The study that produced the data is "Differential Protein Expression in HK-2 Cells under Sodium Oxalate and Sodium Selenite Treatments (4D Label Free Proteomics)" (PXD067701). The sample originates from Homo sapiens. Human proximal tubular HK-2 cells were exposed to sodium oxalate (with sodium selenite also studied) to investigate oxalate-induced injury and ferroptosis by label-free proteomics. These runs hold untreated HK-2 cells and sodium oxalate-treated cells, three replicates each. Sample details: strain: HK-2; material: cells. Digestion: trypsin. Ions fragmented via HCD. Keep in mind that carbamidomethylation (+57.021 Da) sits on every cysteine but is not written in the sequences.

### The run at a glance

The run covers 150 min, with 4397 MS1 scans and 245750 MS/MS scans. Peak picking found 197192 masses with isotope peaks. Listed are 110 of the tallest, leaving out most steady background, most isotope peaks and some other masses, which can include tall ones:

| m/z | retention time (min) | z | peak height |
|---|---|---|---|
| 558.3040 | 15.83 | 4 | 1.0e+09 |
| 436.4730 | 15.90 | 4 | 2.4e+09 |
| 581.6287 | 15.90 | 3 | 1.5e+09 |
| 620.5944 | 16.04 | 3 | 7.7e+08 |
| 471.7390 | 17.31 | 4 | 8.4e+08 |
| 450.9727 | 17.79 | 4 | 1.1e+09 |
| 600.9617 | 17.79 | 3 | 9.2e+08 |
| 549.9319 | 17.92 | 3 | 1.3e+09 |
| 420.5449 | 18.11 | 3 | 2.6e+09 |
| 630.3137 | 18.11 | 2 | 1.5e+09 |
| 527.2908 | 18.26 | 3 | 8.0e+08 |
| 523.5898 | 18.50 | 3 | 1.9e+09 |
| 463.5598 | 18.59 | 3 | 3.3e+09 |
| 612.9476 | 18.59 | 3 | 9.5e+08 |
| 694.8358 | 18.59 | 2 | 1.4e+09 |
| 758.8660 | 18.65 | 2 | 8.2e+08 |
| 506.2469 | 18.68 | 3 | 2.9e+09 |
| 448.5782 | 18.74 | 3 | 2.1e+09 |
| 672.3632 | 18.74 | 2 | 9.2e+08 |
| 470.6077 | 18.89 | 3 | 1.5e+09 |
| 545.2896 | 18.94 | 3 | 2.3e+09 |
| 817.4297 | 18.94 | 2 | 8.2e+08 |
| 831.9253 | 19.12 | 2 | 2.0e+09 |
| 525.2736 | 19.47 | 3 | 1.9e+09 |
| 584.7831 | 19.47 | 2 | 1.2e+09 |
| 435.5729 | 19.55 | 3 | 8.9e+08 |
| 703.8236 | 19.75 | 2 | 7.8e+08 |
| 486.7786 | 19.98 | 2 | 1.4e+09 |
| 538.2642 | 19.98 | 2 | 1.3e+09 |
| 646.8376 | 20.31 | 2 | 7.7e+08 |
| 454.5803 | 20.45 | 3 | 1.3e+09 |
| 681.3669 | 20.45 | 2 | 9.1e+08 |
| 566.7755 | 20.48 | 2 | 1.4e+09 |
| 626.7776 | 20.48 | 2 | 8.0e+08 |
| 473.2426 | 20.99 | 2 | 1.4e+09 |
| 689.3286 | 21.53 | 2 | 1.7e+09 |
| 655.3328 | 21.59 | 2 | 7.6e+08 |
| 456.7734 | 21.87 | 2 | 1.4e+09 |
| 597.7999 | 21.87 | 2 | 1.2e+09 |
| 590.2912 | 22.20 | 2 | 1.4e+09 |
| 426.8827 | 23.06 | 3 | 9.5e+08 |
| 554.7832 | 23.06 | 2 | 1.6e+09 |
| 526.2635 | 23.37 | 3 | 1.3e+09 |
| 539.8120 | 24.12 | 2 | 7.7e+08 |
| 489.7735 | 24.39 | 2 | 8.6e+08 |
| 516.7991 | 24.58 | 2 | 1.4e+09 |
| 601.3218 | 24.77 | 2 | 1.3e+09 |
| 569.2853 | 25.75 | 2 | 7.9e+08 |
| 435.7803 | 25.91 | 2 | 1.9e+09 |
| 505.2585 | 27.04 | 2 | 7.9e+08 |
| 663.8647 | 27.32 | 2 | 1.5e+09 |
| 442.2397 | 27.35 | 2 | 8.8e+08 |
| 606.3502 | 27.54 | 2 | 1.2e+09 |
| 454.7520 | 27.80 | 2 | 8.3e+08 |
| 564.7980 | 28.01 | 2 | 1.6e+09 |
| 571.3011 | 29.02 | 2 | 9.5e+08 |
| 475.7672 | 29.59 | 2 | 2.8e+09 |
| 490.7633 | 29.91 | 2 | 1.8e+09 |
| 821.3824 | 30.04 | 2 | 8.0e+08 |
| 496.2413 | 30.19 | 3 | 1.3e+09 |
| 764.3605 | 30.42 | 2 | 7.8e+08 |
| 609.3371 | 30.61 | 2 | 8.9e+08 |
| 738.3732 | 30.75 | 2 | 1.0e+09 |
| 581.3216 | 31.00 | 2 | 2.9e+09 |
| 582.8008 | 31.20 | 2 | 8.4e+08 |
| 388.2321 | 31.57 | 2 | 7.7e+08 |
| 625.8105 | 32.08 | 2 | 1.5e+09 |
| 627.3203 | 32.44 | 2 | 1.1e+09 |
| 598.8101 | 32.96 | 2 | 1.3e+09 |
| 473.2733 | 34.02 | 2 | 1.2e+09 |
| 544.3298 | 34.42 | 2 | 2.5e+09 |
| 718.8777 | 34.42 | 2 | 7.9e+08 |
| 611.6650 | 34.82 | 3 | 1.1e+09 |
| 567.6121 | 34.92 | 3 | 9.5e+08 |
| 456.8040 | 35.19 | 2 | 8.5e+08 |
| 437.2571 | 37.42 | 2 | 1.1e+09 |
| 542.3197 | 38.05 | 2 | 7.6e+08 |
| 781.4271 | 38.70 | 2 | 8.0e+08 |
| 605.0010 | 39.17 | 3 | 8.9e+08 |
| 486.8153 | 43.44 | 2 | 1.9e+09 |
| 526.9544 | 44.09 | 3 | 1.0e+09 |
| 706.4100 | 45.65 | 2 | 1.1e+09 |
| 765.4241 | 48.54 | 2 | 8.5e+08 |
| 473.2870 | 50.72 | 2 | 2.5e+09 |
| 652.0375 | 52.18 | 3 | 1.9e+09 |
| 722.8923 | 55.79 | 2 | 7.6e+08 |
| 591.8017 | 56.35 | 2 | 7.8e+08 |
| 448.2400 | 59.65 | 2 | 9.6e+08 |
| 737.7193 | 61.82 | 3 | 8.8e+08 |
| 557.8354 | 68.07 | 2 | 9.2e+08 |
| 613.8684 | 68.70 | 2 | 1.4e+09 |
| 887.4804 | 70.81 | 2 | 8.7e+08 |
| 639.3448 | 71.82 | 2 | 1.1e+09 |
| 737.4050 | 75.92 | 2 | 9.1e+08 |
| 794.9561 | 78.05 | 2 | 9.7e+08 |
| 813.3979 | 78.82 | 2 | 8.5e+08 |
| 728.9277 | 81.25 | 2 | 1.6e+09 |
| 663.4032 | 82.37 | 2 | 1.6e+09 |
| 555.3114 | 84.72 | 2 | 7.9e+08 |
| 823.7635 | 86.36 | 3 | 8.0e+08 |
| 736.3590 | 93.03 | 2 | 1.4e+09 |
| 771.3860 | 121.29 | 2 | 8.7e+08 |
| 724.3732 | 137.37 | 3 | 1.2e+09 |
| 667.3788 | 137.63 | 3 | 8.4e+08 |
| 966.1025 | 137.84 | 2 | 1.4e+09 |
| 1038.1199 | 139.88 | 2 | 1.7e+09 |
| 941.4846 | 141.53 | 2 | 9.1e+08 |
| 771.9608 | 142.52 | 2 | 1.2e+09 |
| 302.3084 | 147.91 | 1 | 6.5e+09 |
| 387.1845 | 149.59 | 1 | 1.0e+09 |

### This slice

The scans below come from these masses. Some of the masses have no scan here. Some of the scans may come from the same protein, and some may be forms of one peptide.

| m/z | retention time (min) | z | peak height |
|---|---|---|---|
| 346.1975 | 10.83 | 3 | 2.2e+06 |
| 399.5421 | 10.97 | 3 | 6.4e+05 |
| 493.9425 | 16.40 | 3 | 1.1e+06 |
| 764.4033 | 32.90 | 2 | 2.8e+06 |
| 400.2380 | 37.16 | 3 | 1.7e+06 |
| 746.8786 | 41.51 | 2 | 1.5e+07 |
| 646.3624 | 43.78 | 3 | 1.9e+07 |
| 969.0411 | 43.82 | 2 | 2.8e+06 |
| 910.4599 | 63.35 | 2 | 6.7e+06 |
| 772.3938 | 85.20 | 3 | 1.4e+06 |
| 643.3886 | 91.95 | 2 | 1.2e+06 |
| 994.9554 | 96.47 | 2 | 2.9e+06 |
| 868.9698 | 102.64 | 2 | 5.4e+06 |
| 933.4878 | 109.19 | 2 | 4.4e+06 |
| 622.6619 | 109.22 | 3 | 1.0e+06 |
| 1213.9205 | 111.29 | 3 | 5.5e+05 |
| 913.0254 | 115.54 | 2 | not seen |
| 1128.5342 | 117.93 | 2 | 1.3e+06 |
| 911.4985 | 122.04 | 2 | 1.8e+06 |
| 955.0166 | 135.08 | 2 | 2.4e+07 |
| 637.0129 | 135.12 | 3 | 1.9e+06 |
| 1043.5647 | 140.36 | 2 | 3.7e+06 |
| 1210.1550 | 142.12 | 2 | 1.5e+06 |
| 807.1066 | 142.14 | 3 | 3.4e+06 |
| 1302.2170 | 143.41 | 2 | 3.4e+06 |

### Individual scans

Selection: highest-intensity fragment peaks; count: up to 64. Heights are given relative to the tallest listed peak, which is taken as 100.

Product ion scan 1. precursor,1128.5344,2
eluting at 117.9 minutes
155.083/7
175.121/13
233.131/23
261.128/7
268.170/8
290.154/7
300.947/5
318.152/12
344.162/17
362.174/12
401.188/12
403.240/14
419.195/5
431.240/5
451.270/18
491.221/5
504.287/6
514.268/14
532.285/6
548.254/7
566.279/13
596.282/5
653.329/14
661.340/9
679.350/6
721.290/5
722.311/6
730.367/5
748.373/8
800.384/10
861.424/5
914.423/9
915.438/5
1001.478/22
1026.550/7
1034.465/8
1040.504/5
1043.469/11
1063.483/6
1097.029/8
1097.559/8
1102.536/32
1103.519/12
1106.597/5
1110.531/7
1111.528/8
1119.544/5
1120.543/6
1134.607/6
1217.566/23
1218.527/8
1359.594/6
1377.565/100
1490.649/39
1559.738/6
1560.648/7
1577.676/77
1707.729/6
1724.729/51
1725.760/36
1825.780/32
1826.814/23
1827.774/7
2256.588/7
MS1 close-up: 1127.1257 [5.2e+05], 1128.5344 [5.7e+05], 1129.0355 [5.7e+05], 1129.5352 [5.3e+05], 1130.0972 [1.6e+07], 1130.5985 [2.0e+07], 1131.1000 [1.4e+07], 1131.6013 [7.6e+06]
Rank 1: LGPYTFSICDTSNFSDYIR
Confidence: 99%
Protein: Ubiquitin-like modifier-activating enzyme 1 (UBA1, P22314)
Peak identities: {"int GP": 155.083, "y1": 175.121, "b3": 268.170, "int PYT-H2O": 344.162, "int PYT": 362.174, "int GPYT": 419.195, "b4": 431.240, "y3": 451.270, "a5": 504.287, "b5-H2O": 514.268, "b5": 532.285, "y5": 653.329, "b6-H2O": 661.340, "b6": 679.350, "b7-H2O": 748.373, "y6": 800.384, "y7": 914.423, "y8": 1001.478, "y17-H2O^2": 1034.465, "y17^2": 1043.469, "y18-NH3^2": 1063.483, "y9": 1102.536, "y10": 1217.566, "y11-H2O": 1359.594, "y11": 1377.565, "y12": 1490.649, "y13-NH3": 1560.648, "y13": 1577.676, "y14-NH3": 1707.729, "y14": 1724.729, "y15": 1825.780}

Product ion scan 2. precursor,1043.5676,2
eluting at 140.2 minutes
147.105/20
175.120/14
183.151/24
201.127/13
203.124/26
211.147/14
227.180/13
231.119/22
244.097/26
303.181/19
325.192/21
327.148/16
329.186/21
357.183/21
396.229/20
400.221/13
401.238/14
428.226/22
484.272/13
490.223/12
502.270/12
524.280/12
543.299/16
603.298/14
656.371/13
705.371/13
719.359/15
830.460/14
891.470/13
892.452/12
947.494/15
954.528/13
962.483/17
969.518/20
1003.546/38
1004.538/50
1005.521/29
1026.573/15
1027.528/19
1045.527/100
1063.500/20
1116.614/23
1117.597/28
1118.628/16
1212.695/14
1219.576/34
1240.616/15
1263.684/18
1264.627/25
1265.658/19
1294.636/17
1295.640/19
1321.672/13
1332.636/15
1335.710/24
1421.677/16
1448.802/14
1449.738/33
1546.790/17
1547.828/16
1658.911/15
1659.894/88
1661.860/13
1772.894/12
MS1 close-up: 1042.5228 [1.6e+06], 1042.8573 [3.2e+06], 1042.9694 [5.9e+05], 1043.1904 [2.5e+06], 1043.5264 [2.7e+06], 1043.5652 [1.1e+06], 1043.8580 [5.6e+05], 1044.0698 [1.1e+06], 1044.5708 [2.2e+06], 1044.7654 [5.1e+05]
Rank 1: AGDLAPINAFIGGLAAQEVMK
Confidence: 90%
Protein: Ubiquitin-like modifier-activating enzyme 1 (UBA1, P22314)
Peak identities: {"b3": 244.097, "a4": 329.186, "b4": 357.183, "a5": 400.221, "b5": 428.226, "y10^2": 502.270, "y6": 705.371, "y10": 1003.546, "y11": 1116.614, "y12": 1263.684, "y16": 1658.911}

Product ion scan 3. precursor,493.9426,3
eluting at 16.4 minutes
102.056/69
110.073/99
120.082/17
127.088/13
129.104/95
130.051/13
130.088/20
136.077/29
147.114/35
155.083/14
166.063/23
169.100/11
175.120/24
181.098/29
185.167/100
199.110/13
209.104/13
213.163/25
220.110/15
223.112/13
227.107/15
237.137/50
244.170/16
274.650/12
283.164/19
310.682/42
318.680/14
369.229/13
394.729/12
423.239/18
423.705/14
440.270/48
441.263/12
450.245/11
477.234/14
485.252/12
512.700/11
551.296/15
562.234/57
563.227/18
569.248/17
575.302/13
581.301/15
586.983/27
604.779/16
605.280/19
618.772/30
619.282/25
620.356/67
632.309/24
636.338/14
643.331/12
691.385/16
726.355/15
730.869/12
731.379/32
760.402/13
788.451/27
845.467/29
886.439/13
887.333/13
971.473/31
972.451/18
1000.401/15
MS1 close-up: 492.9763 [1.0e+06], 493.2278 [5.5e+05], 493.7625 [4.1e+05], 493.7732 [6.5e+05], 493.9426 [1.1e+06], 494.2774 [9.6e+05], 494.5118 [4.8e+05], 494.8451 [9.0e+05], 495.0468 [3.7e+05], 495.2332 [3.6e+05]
Rank 1: not identified

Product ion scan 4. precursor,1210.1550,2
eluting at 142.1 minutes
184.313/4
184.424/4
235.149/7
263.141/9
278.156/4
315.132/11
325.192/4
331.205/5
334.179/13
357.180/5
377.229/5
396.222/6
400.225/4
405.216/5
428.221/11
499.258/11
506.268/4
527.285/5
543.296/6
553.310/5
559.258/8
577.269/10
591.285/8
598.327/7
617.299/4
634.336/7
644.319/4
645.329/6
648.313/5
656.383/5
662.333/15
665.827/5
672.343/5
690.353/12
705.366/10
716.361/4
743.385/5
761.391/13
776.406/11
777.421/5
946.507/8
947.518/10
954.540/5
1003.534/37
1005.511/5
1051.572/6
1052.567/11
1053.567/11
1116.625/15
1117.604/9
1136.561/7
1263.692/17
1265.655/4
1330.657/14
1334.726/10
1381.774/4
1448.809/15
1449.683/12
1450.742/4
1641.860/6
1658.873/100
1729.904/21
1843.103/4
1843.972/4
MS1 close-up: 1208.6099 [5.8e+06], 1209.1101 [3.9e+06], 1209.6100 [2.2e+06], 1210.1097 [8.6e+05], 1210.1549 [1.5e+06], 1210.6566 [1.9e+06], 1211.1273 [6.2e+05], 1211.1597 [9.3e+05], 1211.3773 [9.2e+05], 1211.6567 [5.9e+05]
Relative to scan 2, the neutral mass is about 333.17 Da heavier. Shared peaks include that scan's y6, y10, y11 and y12. Shifted by that mass: scan 2's b3 to 577.269 (b6 here), b4 to 690.353 (b7 here), b5 to 761.391 (b8 here).
Rank 1: YVAAGDLAPINAFIGGLAAQEVMK
Confidence: 99%
Protein: Ubiquitin-like modifier-activating enzyme 1 (UBA1, P22314)
Peak identities: {"a2": 235.149, "b2": 263.141, "y2": 278.156, "int AAGD": 315.132, "int PIN": 325.192, "b3": 334.179, "int QEV": 357.180, "y3": 377.229, "b4": 405.216, "int AQEV": 428.221, "y4": 506.268, "int PINAF": 543.296, "b6-H2O": 559.258, "b6": 577.269, "y5-NH3": 617.299, "y5": 634.336, "int PINAFI": 656.383, "b7-H2O": 672.343, "b7": 690.353, "y6": 705.366, "b8-H2O": 743.385, "b8": 761.391, "y7": 776.406, "y9": 946.507, "y9 isotope": 947.518, "y10": 1003.534, "y11": 1116.625, "y12": 1263.692, "y13": 1334.726}

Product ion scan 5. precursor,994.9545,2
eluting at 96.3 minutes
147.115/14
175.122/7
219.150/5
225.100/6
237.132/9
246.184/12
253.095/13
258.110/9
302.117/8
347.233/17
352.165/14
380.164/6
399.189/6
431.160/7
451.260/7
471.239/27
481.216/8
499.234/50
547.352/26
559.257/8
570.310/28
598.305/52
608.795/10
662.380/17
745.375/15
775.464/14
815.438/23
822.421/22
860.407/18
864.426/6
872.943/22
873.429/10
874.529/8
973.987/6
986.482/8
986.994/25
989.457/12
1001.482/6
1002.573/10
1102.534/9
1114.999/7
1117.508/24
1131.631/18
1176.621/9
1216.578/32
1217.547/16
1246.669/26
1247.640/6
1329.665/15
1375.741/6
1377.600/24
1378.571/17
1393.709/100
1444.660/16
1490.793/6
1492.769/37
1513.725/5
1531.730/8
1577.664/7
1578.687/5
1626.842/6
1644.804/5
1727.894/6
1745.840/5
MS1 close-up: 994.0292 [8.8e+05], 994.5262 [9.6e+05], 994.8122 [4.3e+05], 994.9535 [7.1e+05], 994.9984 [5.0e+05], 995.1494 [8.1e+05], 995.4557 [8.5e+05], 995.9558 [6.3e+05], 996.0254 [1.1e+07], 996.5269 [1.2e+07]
Relative to scan 1, the neutral mass is about 267.16 Da lighter. Recurring here: that scan's y1, y3, y8, y9, y10 and y13.
Rank 1: YTFSICDTSNFSDYIR
Confidence: 90%
Protein: Ubiquitin-like modifier-activating enzyme 1 (UBA1, P22314)
Peak identities: {"y1": 175.122, "y3": 451.260, "b4-H2O": 481.216, "b4": 499.234, "y8": 1001.482, "y9": 1102.534, "y10": 1217.547, "y11": 1377.600, "y13": 1577.664}

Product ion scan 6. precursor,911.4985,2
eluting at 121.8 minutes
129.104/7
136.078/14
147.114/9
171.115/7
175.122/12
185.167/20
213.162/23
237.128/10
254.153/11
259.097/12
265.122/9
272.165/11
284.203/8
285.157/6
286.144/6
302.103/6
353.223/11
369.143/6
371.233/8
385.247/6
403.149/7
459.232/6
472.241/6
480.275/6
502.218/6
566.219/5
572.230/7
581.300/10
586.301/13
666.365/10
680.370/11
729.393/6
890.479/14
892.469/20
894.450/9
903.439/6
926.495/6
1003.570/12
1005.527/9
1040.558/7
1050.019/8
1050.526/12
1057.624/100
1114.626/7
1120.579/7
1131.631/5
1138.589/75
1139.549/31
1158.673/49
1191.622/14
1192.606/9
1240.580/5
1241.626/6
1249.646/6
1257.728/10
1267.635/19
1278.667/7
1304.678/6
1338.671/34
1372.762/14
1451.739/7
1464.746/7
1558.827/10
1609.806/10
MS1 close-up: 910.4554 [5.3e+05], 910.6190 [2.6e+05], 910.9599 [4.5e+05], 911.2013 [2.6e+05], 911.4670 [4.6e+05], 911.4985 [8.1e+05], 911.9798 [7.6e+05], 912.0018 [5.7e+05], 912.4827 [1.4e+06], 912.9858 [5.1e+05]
Rank 1: LVASLAEPDFVVTDFAK
Confidence: 99%
Protein: Ubiquitin-like modifier-activating enzyme 1 (UBA1, P22314)
Peak identities: {"y1-H2O": 129.104, "y1": 147.114, "a2": 185.167, "b2": 213.162, "int ASL-H2O": 254.153, "int ASL": 272.165, "b3": 284.203, "b4-H2O": 353.223, "b4": 371.233, "y5": 581.300, "y6": 680.370, "y8": 926.495, "y10-H2O": 1120.579, "y10": 1138.589, "y11": 1267.635, "y12": 1338.671, "y13": 1451.739, "y15": 1609.806}

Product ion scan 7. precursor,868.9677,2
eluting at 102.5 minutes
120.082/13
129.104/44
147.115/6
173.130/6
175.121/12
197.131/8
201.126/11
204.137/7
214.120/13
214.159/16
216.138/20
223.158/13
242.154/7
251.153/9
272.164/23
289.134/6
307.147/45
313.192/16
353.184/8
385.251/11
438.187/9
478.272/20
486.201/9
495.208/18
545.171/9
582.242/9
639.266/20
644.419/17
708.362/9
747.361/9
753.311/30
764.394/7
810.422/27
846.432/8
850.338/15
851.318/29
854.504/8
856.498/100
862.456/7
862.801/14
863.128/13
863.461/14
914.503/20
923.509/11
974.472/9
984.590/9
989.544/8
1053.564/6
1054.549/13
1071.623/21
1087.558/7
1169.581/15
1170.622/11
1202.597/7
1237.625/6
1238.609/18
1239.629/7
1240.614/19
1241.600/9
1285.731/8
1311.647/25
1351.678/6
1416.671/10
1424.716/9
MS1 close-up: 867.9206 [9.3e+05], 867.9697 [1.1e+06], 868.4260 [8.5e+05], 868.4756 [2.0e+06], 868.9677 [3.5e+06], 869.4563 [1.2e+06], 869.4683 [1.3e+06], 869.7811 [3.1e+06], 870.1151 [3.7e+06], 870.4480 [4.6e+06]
Rank 1: GGVVIAADMLGSYGSLAR
Confidence: 99%
Protein: Proteasome subunit beta type-4 (PSMB4, P28070)
Peak identities: {"y1": 175.121, "b3": 214.120, "b4": 313.192, "y8": 810.422, "y9": 923.509, "b12-H2O": 1053.564, "y10": 1054.549, "y11": 1169.581, "y12": 1240.614, "y13": 1311.647, "y14": 1424.716}

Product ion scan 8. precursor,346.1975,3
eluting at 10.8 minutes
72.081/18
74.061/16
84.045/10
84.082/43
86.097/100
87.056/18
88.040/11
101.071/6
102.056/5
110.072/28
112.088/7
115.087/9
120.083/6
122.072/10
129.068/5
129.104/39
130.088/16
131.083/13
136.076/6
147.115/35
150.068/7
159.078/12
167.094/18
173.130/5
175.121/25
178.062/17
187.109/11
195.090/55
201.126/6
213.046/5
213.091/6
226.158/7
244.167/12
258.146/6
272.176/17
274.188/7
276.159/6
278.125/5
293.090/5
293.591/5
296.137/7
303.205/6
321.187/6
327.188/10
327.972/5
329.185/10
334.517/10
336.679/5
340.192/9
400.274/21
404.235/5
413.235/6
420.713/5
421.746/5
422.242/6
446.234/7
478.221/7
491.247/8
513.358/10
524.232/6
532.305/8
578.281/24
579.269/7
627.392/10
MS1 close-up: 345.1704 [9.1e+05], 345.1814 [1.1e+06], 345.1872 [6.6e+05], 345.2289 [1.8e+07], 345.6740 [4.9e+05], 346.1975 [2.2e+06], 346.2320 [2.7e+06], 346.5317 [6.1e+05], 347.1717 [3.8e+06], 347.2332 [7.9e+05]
Rank 1: GHTNNLRPK
Confidence: 99%
Protein: Ubiquitin-ribosomal protein eL40 fusion protein (UBA52, P62987)
Peak identities: {"y1^2": 74.061, "imm. K-NH3": 84.082, "imm. L/I": 86.097, "imm. N": 87.056, "imm. H": 110.072, "imm. R-NH3": 112.088, "y1-H2O": 129.104, "y1-NH3": 130.088, "y1": 147.115, "a2": 167.094, "b2": 195.090, "y2-H2O": 226.158, "y2": 244.167, "b3-H2O": 278.125, "b3": 296.137, "y8^3": 327.188, "precursor-H2O^3": 340.192, "y3": 400.274, "y7-NH3^2": 413.235, "y7^2": 421.746, "y4": 513.358, "b5": 524.232, "y5": 627.392}

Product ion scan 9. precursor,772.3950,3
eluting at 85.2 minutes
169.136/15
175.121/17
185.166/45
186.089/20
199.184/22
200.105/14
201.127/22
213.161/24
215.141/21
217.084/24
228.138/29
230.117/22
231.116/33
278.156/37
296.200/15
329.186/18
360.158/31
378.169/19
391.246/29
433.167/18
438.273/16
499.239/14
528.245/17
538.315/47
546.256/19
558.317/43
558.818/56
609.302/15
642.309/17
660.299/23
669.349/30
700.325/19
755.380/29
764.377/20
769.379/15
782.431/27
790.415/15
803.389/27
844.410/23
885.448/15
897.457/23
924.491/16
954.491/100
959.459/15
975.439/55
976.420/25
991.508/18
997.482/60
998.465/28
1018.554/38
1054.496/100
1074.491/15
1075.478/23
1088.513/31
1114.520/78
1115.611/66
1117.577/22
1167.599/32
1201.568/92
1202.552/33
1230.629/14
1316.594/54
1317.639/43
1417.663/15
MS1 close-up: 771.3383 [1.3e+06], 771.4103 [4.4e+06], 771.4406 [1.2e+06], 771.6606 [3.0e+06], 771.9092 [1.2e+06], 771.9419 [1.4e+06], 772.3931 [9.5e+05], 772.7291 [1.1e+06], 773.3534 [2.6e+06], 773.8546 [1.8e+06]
Rank 1: VLGQMVIDEELLGDGHSYSPR
Confidence: 90%
Protein: Proteasome subunit beta type-4 (PSMB4, P28070)
Peak identities: {"y1": 175.121, "a2": 185.166, "b2": 213.161, "y5": 609.302, "y7": 803.389, "y15^2": 844.410, "y16-NH3^2": 885.448, "b17^2": 897.457, "y17^2": 959.459, "y9": 975.439, "y10": 1088.513}

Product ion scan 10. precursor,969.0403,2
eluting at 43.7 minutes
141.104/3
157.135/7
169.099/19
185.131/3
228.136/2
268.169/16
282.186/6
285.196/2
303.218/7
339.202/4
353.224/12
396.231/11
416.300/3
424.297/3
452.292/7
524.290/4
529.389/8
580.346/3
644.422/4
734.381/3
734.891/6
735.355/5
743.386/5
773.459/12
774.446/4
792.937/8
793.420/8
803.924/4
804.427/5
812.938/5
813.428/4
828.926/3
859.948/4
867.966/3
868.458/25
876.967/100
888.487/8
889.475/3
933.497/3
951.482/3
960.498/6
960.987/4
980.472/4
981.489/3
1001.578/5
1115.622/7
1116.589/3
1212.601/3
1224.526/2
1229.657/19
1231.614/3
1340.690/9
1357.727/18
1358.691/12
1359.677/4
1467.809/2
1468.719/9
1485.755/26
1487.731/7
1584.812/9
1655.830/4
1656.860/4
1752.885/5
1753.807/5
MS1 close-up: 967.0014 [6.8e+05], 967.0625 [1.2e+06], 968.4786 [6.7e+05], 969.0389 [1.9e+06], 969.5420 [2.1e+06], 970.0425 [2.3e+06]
Rank 1: ALPAVQQNNLDEDLIRK
Confidence: 99%
Protein: Ubiquitin-like modifier-activating enzyme 1 (UBA1, P22314)
Peak identities: {"int PA-CO": 141.104, "a2": 157.135, "int PA": 169.099, "b2": 185.131, "int VQ": 228.136, "int PAV": 268.169, "b3": 282.186, "y2": 303.218, "b4": 353.224, "int PAVQ": 396.231, "y3": 416.300, "a5": 424.297, "b5": 452.292, "int PAVQQ": 524.290, "y4": 529.389, "b6": 580.346, "y5": 644.422, "y12-H2O^2": 734.381, "y12-NH3^2": 734.891, "y12^2": 743.386, "y6": 773.459, "y13^2": 792.937, "b8-H2O": 804.427, "y15-H2O^2": 867.966, "y15-NH3^2": 868.458, "y15^2": 876.967, "y7": 888.487, "y16^2": 933.497, "precursor-NH3^2": 960.498, "y8": 1001.578, "y9": 1115.622, "y10-NH3": 1212.601, "y10": 1229.657, "y11-NH3": 1340.690, "y11": 1357.727, "y12-NH3": 1468.719, "y12": 1485.755, "y13": 1584.812}

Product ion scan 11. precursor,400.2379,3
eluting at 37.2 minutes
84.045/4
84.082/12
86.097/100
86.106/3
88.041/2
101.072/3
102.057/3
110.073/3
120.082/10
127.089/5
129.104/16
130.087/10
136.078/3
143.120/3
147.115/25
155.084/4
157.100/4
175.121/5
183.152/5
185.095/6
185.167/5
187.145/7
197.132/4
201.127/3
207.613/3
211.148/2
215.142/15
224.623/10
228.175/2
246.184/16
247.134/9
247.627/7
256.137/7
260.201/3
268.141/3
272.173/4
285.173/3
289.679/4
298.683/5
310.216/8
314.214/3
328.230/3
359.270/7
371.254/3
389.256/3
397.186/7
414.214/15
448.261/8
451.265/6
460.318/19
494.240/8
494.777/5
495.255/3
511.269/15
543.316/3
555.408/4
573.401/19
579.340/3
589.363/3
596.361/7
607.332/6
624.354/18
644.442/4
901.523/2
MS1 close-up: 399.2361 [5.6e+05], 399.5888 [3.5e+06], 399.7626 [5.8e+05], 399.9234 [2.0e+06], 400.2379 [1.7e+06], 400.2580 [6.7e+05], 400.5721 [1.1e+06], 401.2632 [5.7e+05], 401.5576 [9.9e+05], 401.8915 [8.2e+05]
Rank 1: LPSPDKLPGFK
Confidence: 55%
Protein: Ubiquitin-like modifier-activating enzyme 1 (UBA1, P22314), if the peptide is right
Peak identities: {"imm. K-NH3": 84.082, "imm. L/I": 86.097, "imm. D": 88.041, "imm. F": 120.082, "y1-H2O": 129.104, "y1-NH3": 130.087, "y1": 147.115, "a2": 183.152, "b2": 211.148, "y4": 448.261, "y8^2": 451.265, "y9^2": 494.777, "y8": 901.523}

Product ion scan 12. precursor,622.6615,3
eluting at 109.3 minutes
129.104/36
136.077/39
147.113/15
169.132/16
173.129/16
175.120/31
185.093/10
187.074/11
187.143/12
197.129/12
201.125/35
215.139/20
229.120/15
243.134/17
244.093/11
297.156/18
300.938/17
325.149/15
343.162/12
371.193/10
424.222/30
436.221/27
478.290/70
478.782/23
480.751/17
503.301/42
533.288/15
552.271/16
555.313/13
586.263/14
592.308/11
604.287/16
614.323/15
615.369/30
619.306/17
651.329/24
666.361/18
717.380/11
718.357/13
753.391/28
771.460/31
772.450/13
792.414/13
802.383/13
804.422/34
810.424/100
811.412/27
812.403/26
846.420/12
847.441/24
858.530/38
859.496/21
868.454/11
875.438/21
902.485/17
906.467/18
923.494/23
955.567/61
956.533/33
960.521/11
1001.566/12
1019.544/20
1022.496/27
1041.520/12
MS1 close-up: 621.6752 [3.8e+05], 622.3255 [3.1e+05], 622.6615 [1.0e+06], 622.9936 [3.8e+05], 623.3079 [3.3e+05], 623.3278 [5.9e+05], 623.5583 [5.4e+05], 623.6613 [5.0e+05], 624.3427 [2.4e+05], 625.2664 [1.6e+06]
Against scan 7, the neutral mass is about 129.04 Da heavier. Shared peaks include that scan's y1, y8 and y9. Moved by the same mass: that scan's b3 to 343.162 (b4 here).
Rank 1: EGGVVIAADMLGSYGSLAR
Confidence: 99%
Protein: Proteasome subunit beta type-4 (PSMB4, P28070)
Peak identities: {"imm. Y": 136.077, "y1": 175.120, "b2": 187.074, "b3": 244.093, "b4-H2O": 325.149, "b4": 343.162, "int IAAD": 371.193, "b5-H2O": 424.222, "y5": 503.301, "b6": 555.313, "y6": 666.361, "y7": 753.391, "y8-H2O": 792.414, "y8": 810.424, "b9": 812.403, "y9-NH3": 906.467, "y9": 923.494}

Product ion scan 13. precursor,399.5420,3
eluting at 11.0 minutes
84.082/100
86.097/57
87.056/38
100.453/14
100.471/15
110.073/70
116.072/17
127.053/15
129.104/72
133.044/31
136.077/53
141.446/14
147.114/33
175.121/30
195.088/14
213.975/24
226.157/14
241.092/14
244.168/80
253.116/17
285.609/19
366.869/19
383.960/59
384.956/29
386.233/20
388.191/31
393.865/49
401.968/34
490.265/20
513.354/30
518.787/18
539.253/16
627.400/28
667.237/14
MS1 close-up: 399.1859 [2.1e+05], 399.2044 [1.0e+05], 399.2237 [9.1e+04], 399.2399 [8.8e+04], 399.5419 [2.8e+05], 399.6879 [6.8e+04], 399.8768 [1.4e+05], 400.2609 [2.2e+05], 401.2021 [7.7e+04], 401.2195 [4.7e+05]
Against scan 8, this peptide measures about 160.03 Da heavier. Shared peaks include scan 8's y1, y2, y4 and y5.
Rank 1: CGHTNNLRPK
Confidence: 98%
Protein: Ubiquitin-ribosomal protein eL40 fusion protein (UBA52, P62987)
Peak identities: {"imm. K-NH3": 84.082, "imm. L/I": 86.097, "imm. N": 87.056, "imm. H": 110.073, "y1-H2O": 129.104, "a1": 133.044, "y1": 147.114, "y2-H2O": 226.157, "y2": 244.168, "b5^2": 285.609, "precursor-NH3^3": 393.865, "y4": 513.354, "y9^2": 518.787, "y5": 627.400, "b6-NH3": 667.237}

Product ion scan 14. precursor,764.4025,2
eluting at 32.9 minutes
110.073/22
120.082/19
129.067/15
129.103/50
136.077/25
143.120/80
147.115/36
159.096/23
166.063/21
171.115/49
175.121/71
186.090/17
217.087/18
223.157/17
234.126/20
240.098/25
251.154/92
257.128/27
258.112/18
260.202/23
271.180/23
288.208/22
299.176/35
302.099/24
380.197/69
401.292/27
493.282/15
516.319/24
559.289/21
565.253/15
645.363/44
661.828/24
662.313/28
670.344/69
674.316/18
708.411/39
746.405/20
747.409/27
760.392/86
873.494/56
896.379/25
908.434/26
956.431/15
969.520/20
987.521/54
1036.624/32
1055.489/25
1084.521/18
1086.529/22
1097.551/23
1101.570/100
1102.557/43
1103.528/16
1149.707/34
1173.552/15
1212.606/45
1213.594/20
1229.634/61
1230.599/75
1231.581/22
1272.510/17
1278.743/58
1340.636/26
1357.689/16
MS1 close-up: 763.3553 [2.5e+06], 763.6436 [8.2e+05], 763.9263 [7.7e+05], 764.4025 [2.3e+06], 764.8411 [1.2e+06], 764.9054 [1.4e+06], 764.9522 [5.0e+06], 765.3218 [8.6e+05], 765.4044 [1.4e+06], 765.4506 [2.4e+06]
Rank 1: AVQQNNLDEDLIR
Confidence: 99%
Protein: Ubiquitin-like modifier-activating enzyme 1 (UBA1, P22314)
Peak identities: {"a2": 143.120, "b2": 171.115, "y1": 175.121, "a3": 271.180, "y2": 288.208, "b3": 299.176, "y3": 401.292, "y4": 516.319, "y5": 645.363, "y11-H2O^2": 670.344, "y6": 760.392, "y8-H2O": 969.520, "y8": 987.521, "y9": 1101.570, "y10-NH3": 1212.606, "y10": 1229.634, "y11": 1357.689}

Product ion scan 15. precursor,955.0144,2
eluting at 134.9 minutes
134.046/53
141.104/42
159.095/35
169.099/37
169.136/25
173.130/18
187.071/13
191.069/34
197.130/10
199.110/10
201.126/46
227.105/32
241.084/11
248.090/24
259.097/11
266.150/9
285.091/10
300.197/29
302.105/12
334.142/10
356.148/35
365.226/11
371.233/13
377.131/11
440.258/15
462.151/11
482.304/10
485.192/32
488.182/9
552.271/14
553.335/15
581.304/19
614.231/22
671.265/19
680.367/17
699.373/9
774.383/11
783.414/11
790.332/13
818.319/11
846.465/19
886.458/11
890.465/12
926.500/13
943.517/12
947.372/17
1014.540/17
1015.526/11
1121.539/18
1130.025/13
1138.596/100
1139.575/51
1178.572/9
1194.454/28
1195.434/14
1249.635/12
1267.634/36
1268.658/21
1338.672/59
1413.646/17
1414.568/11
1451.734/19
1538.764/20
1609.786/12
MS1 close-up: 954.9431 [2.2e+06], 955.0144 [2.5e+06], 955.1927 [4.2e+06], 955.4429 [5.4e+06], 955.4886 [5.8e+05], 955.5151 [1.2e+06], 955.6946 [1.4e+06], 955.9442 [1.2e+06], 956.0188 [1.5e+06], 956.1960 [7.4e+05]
Relative to scan 6, the neutral mass is about 87.03 Da heavier. Shared peaks include that scan's y5, y6, y8, y10, y11, y12, y13 and y15. Moved by the same mass: that scan's b2 to 300.197 (b3 here), b3 to 371.233 (b4 here).
Rank 1: SLVASLAEPDFVVTDFAK
Confidence: 99%
Protein: Ubiquitin-like modifier-activating enzyme 1 (UBA1, P22314)
Peak identities: {"a2": 173.130, "b2": 201.126, "b3": 300.197, "int DFA": 334.142, "y3": 365.226, "b4": 371.233, "b5-H2O": 440.258, "b6-H2O": 553.335, "y5": 581.304, "y6": 680.367, "y8": 926.500, "y10-NH3": 1121.539, "y10": 1138.596, "y11-H2O": 1249.635, "y11": 1267.634, "y12": 1338.672, "y13": 1451.734, "y14": 1538.764, "y15": 1609.786}
Further peaks fit a co-eluting peptide: APPPVFYNKPPEIDITCWDADPVPEEEEGFEGGD/4 at m/z 954.94, with y1 134.046, b2 169.099, y2 191.069, y3 248.090, b3 266.150, y4 377.131, b8 886.458, y11 1194.454

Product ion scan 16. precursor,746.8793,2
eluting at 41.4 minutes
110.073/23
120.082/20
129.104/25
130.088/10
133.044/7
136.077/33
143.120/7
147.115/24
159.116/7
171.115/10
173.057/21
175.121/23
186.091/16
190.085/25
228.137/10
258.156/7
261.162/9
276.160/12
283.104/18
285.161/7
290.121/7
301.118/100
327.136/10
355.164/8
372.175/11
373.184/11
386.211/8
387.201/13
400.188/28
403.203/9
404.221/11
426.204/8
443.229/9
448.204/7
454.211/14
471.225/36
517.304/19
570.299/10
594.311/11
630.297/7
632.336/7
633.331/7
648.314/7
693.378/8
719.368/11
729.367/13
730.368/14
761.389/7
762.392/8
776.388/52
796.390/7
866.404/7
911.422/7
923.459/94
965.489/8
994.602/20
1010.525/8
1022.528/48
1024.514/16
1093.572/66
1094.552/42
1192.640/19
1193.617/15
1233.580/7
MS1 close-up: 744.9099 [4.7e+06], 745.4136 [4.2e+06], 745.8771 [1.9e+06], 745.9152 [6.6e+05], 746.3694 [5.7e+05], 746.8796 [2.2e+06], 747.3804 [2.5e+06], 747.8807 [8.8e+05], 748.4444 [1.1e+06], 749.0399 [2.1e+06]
Rank 1: DGQVAVFGSDLQEK
Confidence: 99%
Protein: Ubiquitin-like modifier-activating enzyme 1 (UBA1, P22314)
Peak identities: {"imm. F": 120.082, "y1-H2O": 129.104, "y1-NH3": 130.088, "int VA-CO": 143.120, "y1": 147.115, "int VA": 171.115, "b2": 173.057, "int GQ": 186.091, "int QV": 228.137, "y2": 276.160, "b3-H2O": 283.104, "int GQV": 285.161, "b3": 301.118, "y3-H2O": 386.211, "b4": 400.188, "y3": 404.221, "a5": 443.229, "b5": 471.225, "y4": 517.304, "b6": 570.299, "y5": 632.336, "y6": 719.368, "y7": 776.388, "y8": 923.459, "y9": 1022.528, "y10": 1093.572, "y11": 1192.640}

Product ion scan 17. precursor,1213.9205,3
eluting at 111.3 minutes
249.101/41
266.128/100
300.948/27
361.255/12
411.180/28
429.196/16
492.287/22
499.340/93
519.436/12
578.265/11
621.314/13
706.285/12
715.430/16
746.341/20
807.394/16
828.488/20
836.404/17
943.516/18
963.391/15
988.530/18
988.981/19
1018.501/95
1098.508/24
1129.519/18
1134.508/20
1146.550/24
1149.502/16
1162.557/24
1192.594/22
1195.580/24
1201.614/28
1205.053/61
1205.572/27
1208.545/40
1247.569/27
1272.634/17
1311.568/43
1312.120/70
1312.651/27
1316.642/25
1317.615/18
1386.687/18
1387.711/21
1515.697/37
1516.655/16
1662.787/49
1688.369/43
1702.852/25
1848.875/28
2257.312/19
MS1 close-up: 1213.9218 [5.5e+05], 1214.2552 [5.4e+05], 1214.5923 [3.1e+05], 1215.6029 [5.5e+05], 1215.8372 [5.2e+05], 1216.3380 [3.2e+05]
Rank 1: HQYYNQEWTLWDRFEVQGLQPNGEEMTLK
Confidence: 90%
Protein: Ubiquitin-like modifier-activating enzyme 1 (UBA1, P22314)
Peak identities: {"b2-NH3": 249.101, "b2": 266.128, "b3-H2O": 411.180, "b3": 429.196, "y4": 492.287, "y11-H2O^2": 621.314, "b5": 706.285, "y7": 807.394, "b7": 963.391, "y9": 1018.501, "b16^2": 1098.508, "y10-NH3": 1129.519, "y10": 1146.550, "y20^2": 1195.580, "b19^2": 1247.569, "y12": 1316.642, "y25-H2O^2": 1515.697}

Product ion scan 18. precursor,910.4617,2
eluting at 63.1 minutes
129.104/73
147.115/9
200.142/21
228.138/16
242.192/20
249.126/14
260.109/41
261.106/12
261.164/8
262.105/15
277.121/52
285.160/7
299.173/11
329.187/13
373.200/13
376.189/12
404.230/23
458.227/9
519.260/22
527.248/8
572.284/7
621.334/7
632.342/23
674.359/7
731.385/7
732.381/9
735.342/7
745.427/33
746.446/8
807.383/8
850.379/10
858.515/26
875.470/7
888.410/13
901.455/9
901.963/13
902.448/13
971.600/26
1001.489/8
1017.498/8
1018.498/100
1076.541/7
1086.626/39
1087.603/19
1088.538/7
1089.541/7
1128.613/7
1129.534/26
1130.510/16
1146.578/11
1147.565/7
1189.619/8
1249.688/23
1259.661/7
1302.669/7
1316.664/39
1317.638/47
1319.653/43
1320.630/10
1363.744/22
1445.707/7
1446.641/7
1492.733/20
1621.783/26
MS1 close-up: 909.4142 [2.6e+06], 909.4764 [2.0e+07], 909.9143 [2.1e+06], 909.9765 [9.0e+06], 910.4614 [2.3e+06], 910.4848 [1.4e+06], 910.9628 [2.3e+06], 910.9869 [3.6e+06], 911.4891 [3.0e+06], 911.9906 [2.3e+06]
Rank 1: FEVQGLQPNGEEMTLK
Confidence: 99%
Protein: Ubiquitin-like modifier-activating enzyme 1 (UBA1, P22314)
Peak identities: {"y1-H2O": 129.104, "y1": 147.115, "a2": 249.126, "b2": 277.121, "int VQG": 285.160, "int QGL": 299.173, "b3": 376.189, "y5": 621.334, "b6": 674.359, "precursor-H2O^2": 901.455, "precursor-H2O^2 isotope": 901.963, "y9": 1018.498, "y10-NH3": 1129.534, "y12": 1316.664}

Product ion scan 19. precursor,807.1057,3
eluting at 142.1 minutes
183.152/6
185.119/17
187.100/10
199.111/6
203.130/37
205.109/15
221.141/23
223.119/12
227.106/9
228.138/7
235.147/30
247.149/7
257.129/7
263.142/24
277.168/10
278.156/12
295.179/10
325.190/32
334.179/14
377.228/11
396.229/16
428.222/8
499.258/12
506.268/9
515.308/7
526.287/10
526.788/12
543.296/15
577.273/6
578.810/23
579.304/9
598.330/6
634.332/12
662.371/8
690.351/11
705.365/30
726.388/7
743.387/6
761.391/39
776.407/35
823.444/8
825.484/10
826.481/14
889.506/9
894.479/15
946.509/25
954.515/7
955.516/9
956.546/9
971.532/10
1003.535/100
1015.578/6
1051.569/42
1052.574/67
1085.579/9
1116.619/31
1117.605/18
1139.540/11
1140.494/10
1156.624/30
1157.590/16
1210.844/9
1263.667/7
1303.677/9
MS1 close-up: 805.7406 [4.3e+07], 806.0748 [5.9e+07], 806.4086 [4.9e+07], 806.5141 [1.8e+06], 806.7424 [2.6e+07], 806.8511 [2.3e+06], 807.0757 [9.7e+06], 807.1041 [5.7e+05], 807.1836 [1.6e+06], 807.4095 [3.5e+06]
The same neutral mass as scan 4, in a different charge state and at about the same time. Recurring here: that scan's y3, y4, y5, y6, y7, y9, y10 and y11.
Rank 1: YVAAGDLAPINAFIGGLAAQEVMK
Confidence: 99%
Protein: Ubiquitin-like modifier-activating enzyme 1 (UBA1, P22314)
Peak identities: {"int IN": 228.138, "a2": 235.147, "b2": 263.142, "y2": 278.156, "int PIN": 325.190, "b3": 334.179, "y3": 377.228, "int APIN": 396.229, "y4": 506.268, "int PINAF": 543.296, "b6": 577.273, "y5": 634.332, "b7": 690.351, "y6": 705.365, "b8-H2O": 743.387, "b8": 761.391, "y7": 776.407, "y8": 889.506, "y9": 946.509, "b10": 971.532, "y10": 1003.535, "b11": 1085.579, "y11": 1116.619, "b12": 1156.624, "b13": 1303.677}

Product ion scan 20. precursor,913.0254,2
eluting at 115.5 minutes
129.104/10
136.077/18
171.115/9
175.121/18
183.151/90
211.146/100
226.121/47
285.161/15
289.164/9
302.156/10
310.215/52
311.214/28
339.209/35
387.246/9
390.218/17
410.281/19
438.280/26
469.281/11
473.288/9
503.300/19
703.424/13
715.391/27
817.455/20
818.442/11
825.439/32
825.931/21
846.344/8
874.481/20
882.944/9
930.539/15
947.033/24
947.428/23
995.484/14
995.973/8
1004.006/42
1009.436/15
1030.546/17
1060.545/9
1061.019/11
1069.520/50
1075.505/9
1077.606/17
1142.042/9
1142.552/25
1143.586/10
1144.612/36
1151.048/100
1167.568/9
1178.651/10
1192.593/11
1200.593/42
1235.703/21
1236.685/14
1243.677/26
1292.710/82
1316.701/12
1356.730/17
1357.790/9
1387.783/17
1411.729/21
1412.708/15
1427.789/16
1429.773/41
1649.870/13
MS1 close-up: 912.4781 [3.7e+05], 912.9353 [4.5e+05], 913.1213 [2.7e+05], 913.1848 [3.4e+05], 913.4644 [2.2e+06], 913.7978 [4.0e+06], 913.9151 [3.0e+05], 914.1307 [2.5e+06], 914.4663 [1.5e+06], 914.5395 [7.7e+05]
Rank 1: GLNIALVNGVSGELIEAR
Confidence: 90%
Protein: Protein FAM3A (FAM3A, P98173)
Peak identities: {"b2": 171.115, "y1": 175.121, "b3": 285.161, "b5": 469.281, "y8": 874.481, "y10": 1030.546, "b12-H2O": 1077.606, "y11": 1144.612, "y12": 1243.677, "y13": 1356.730, "y14": 1427.789}

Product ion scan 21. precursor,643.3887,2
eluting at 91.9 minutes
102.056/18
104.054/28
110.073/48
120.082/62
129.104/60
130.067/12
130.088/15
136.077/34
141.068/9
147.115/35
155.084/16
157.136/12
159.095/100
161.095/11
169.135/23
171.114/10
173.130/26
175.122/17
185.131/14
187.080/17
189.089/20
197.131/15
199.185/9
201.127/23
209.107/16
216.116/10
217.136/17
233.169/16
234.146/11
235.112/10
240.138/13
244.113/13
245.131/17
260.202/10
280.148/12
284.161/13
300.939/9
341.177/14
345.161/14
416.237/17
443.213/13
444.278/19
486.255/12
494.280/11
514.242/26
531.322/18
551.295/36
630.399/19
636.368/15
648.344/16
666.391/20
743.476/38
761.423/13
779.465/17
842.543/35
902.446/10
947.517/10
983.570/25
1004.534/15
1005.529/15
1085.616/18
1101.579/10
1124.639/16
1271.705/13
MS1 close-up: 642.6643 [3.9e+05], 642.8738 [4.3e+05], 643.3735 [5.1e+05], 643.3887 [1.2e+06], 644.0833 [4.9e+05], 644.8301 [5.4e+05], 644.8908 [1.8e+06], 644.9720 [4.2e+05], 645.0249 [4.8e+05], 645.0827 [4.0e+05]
Rank 1: VTGWVLVSPLSK
Confidence: 99%
Protein: Insulin-like growth factor-binding protein 7 (IGFBP7, Q16270)
Peak identities: {"y1-H2O": 129.104, "y1-NH3": 130.088, "y1": 147.115, "imm. W": 159.095, "a2": 173.130, "b2": 201.127, "y2": 234.146, "b3-H2O": 240.138, "y4": 444.278, "y5": 531.322, "y6": 630.399, "y7": 743.476, "y8": 842.543}

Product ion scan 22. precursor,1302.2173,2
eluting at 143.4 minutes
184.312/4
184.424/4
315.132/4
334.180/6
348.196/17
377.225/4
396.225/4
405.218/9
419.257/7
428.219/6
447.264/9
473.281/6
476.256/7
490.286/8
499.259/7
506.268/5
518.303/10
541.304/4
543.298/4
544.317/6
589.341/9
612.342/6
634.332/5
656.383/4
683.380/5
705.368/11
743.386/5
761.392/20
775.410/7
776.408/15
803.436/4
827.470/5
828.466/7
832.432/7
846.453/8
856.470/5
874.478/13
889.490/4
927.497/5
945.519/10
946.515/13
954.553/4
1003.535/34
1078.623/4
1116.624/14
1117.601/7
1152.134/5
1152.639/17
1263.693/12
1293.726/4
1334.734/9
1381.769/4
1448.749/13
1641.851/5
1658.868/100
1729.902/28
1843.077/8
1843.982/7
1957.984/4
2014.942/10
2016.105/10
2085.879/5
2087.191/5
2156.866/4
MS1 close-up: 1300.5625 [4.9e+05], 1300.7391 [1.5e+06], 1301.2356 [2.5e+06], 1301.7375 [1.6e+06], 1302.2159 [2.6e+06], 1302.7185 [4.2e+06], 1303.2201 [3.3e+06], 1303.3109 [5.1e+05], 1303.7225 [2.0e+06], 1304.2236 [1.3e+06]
Compared with scan 4, the neutral mass is about 184.12 Da heavier. Shared peaks include scan 4's y5, y6, y7, y9, y10, y11, y12 and y13. Moved by the same mass: that scan's b2 to 447.264 (b4 here), b3 to 518.303 (b5 here), b4 to 589.341 (b6 here), b6 to 761.392 (b8 here), b7 to 874.478 (b9 here).
Rank 1: LAYVAAGDLAPINAFIGGLAAQEVMK
Confidence: 99%
Protein: Ubiquitin-like modifier-activating enzyme 1 (UBA1, P22314)
Peak identities: {"int AAGD": 315.132, "int AYV": 334.180, "b3": 348.196, "y3": 377.225, "int AYVA": 405.218, "int AQEV": 428.219, "b4": 447.264, "y4": 506.268, "b5": 518.303, "int PINAF": 543.298, "b6": 589.341, "y5": 634.332, "int PINAFI": 656.383, "y6": 705.368, "b8-H2O": 743.386, "b8": 761.392, "y7": 776.408, "b9-H2O": 856.470, "b9": 874.478, "y8": 889.490, "b10-H2O": 927.497, "b10": 945.519, "y9": 946.515, "y10": 1003.535, "y11": 1116.624, "y12": 1263.693, "y13": 1334.734}

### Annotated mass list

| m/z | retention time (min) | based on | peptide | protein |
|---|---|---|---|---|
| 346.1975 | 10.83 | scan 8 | GHTNNLRPK | UBA52 |
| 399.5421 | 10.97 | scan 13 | CGHTNNLRPK | UBA52 |
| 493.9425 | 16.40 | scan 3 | unassigned | - |
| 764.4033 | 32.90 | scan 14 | AVQQNNLDEDLIR | UBA1 |
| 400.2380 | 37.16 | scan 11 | LPSPDKLPGFK (uncertain) | UBA1, if the peptide is right |
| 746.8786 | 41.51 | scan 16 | DGQVAVFGSDLQEK | UBA1 |
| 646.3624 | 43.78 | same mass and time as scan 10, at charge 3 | ALPAVQQNNLDEDLIRK | UBA1 |
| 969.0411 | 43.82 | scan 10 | ALPAVQQNNLDEDLIRK | UBA1 |
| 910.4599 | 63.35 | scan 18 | FEVQGLQPNGEEMTLK | UBA1 |
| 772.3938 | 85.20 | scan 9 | VLGQMVIDEELLGDGHSYSPR | PSMB4 |
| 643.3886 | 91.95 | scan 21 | VTGWVLVSPLSK | IGFBP7 |
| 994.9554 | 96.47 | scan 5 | YTFSICDTSNFSDYIR | UBA1 |
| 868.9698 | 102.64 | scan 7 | GGVVIAADMLGSYGSLAR | PSMB4 |
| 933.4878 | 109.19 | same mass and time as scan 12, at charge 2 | EGGVVIAADMLGSYGSLAR | PSMB4 |
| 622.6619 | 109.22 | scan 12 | EGGVVIAADMLGSYGSLAR | PSMB4 |
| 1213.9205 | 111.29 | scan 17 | HQYYNQEWTLWDRFEVQGLQPNGEEMTLK | UBA1 |
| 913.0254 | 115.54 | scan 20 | GLNIALVNGVSGELIEAR | FAM3A |
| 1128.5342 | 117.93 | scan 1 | LGPYTFSICDTSNFSDYIR | UBA1 |
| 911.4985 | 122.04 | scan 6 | LVASLAEPDFVVTDFAK | UBA1 |
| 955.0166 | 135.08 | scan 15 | SLVASLAEPDFVVTDFAK | UBA1 |
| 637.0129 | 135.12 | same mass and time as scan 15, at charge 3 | SLVASLAEPDFVVTDFAK | UBA1 |
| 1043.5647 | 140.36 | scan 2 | AGDLAPINAFIGGLAAQEVMK | UBA1 |
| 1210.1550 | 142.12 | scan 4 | YVAAGDLAPINAFIGGLAAQEVMK | UBA1 |
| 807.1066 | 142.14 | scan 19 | YVAAGDLAPINAFIGGLAAQEVMK | UBA1 |
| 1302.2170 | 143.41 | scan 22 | LAYVAAGDLAPINAFIGGLAAQEVMK | UBA1 |

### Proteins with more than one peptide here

- Scans 1, 2, 4, 5, 6, 10, 14, 15, 16, 17, 18, 19 and 22: 12 peptides of Ubiquitin-like modifier-activating enzyme 1 (UBA1, P22314). These scans cover residues 270-288, 305-322, 369-411, 452-465 and 945-973 of its 1058 residues. Scan 11 may belong here too.
- Scans 7, 9 and 12: 3 peptides of Proteasome subunit beta type-4 (PSMB4, P28070). These scans cover residues 62-80 and 111-131 of its 264 residues.
- Scans 8 and 13: 2 peptides of Ubiquitin-ribosomal protein eL40 fusion protein (UBA52, P62987). These scans cover residues 115-124 of its 128 residues.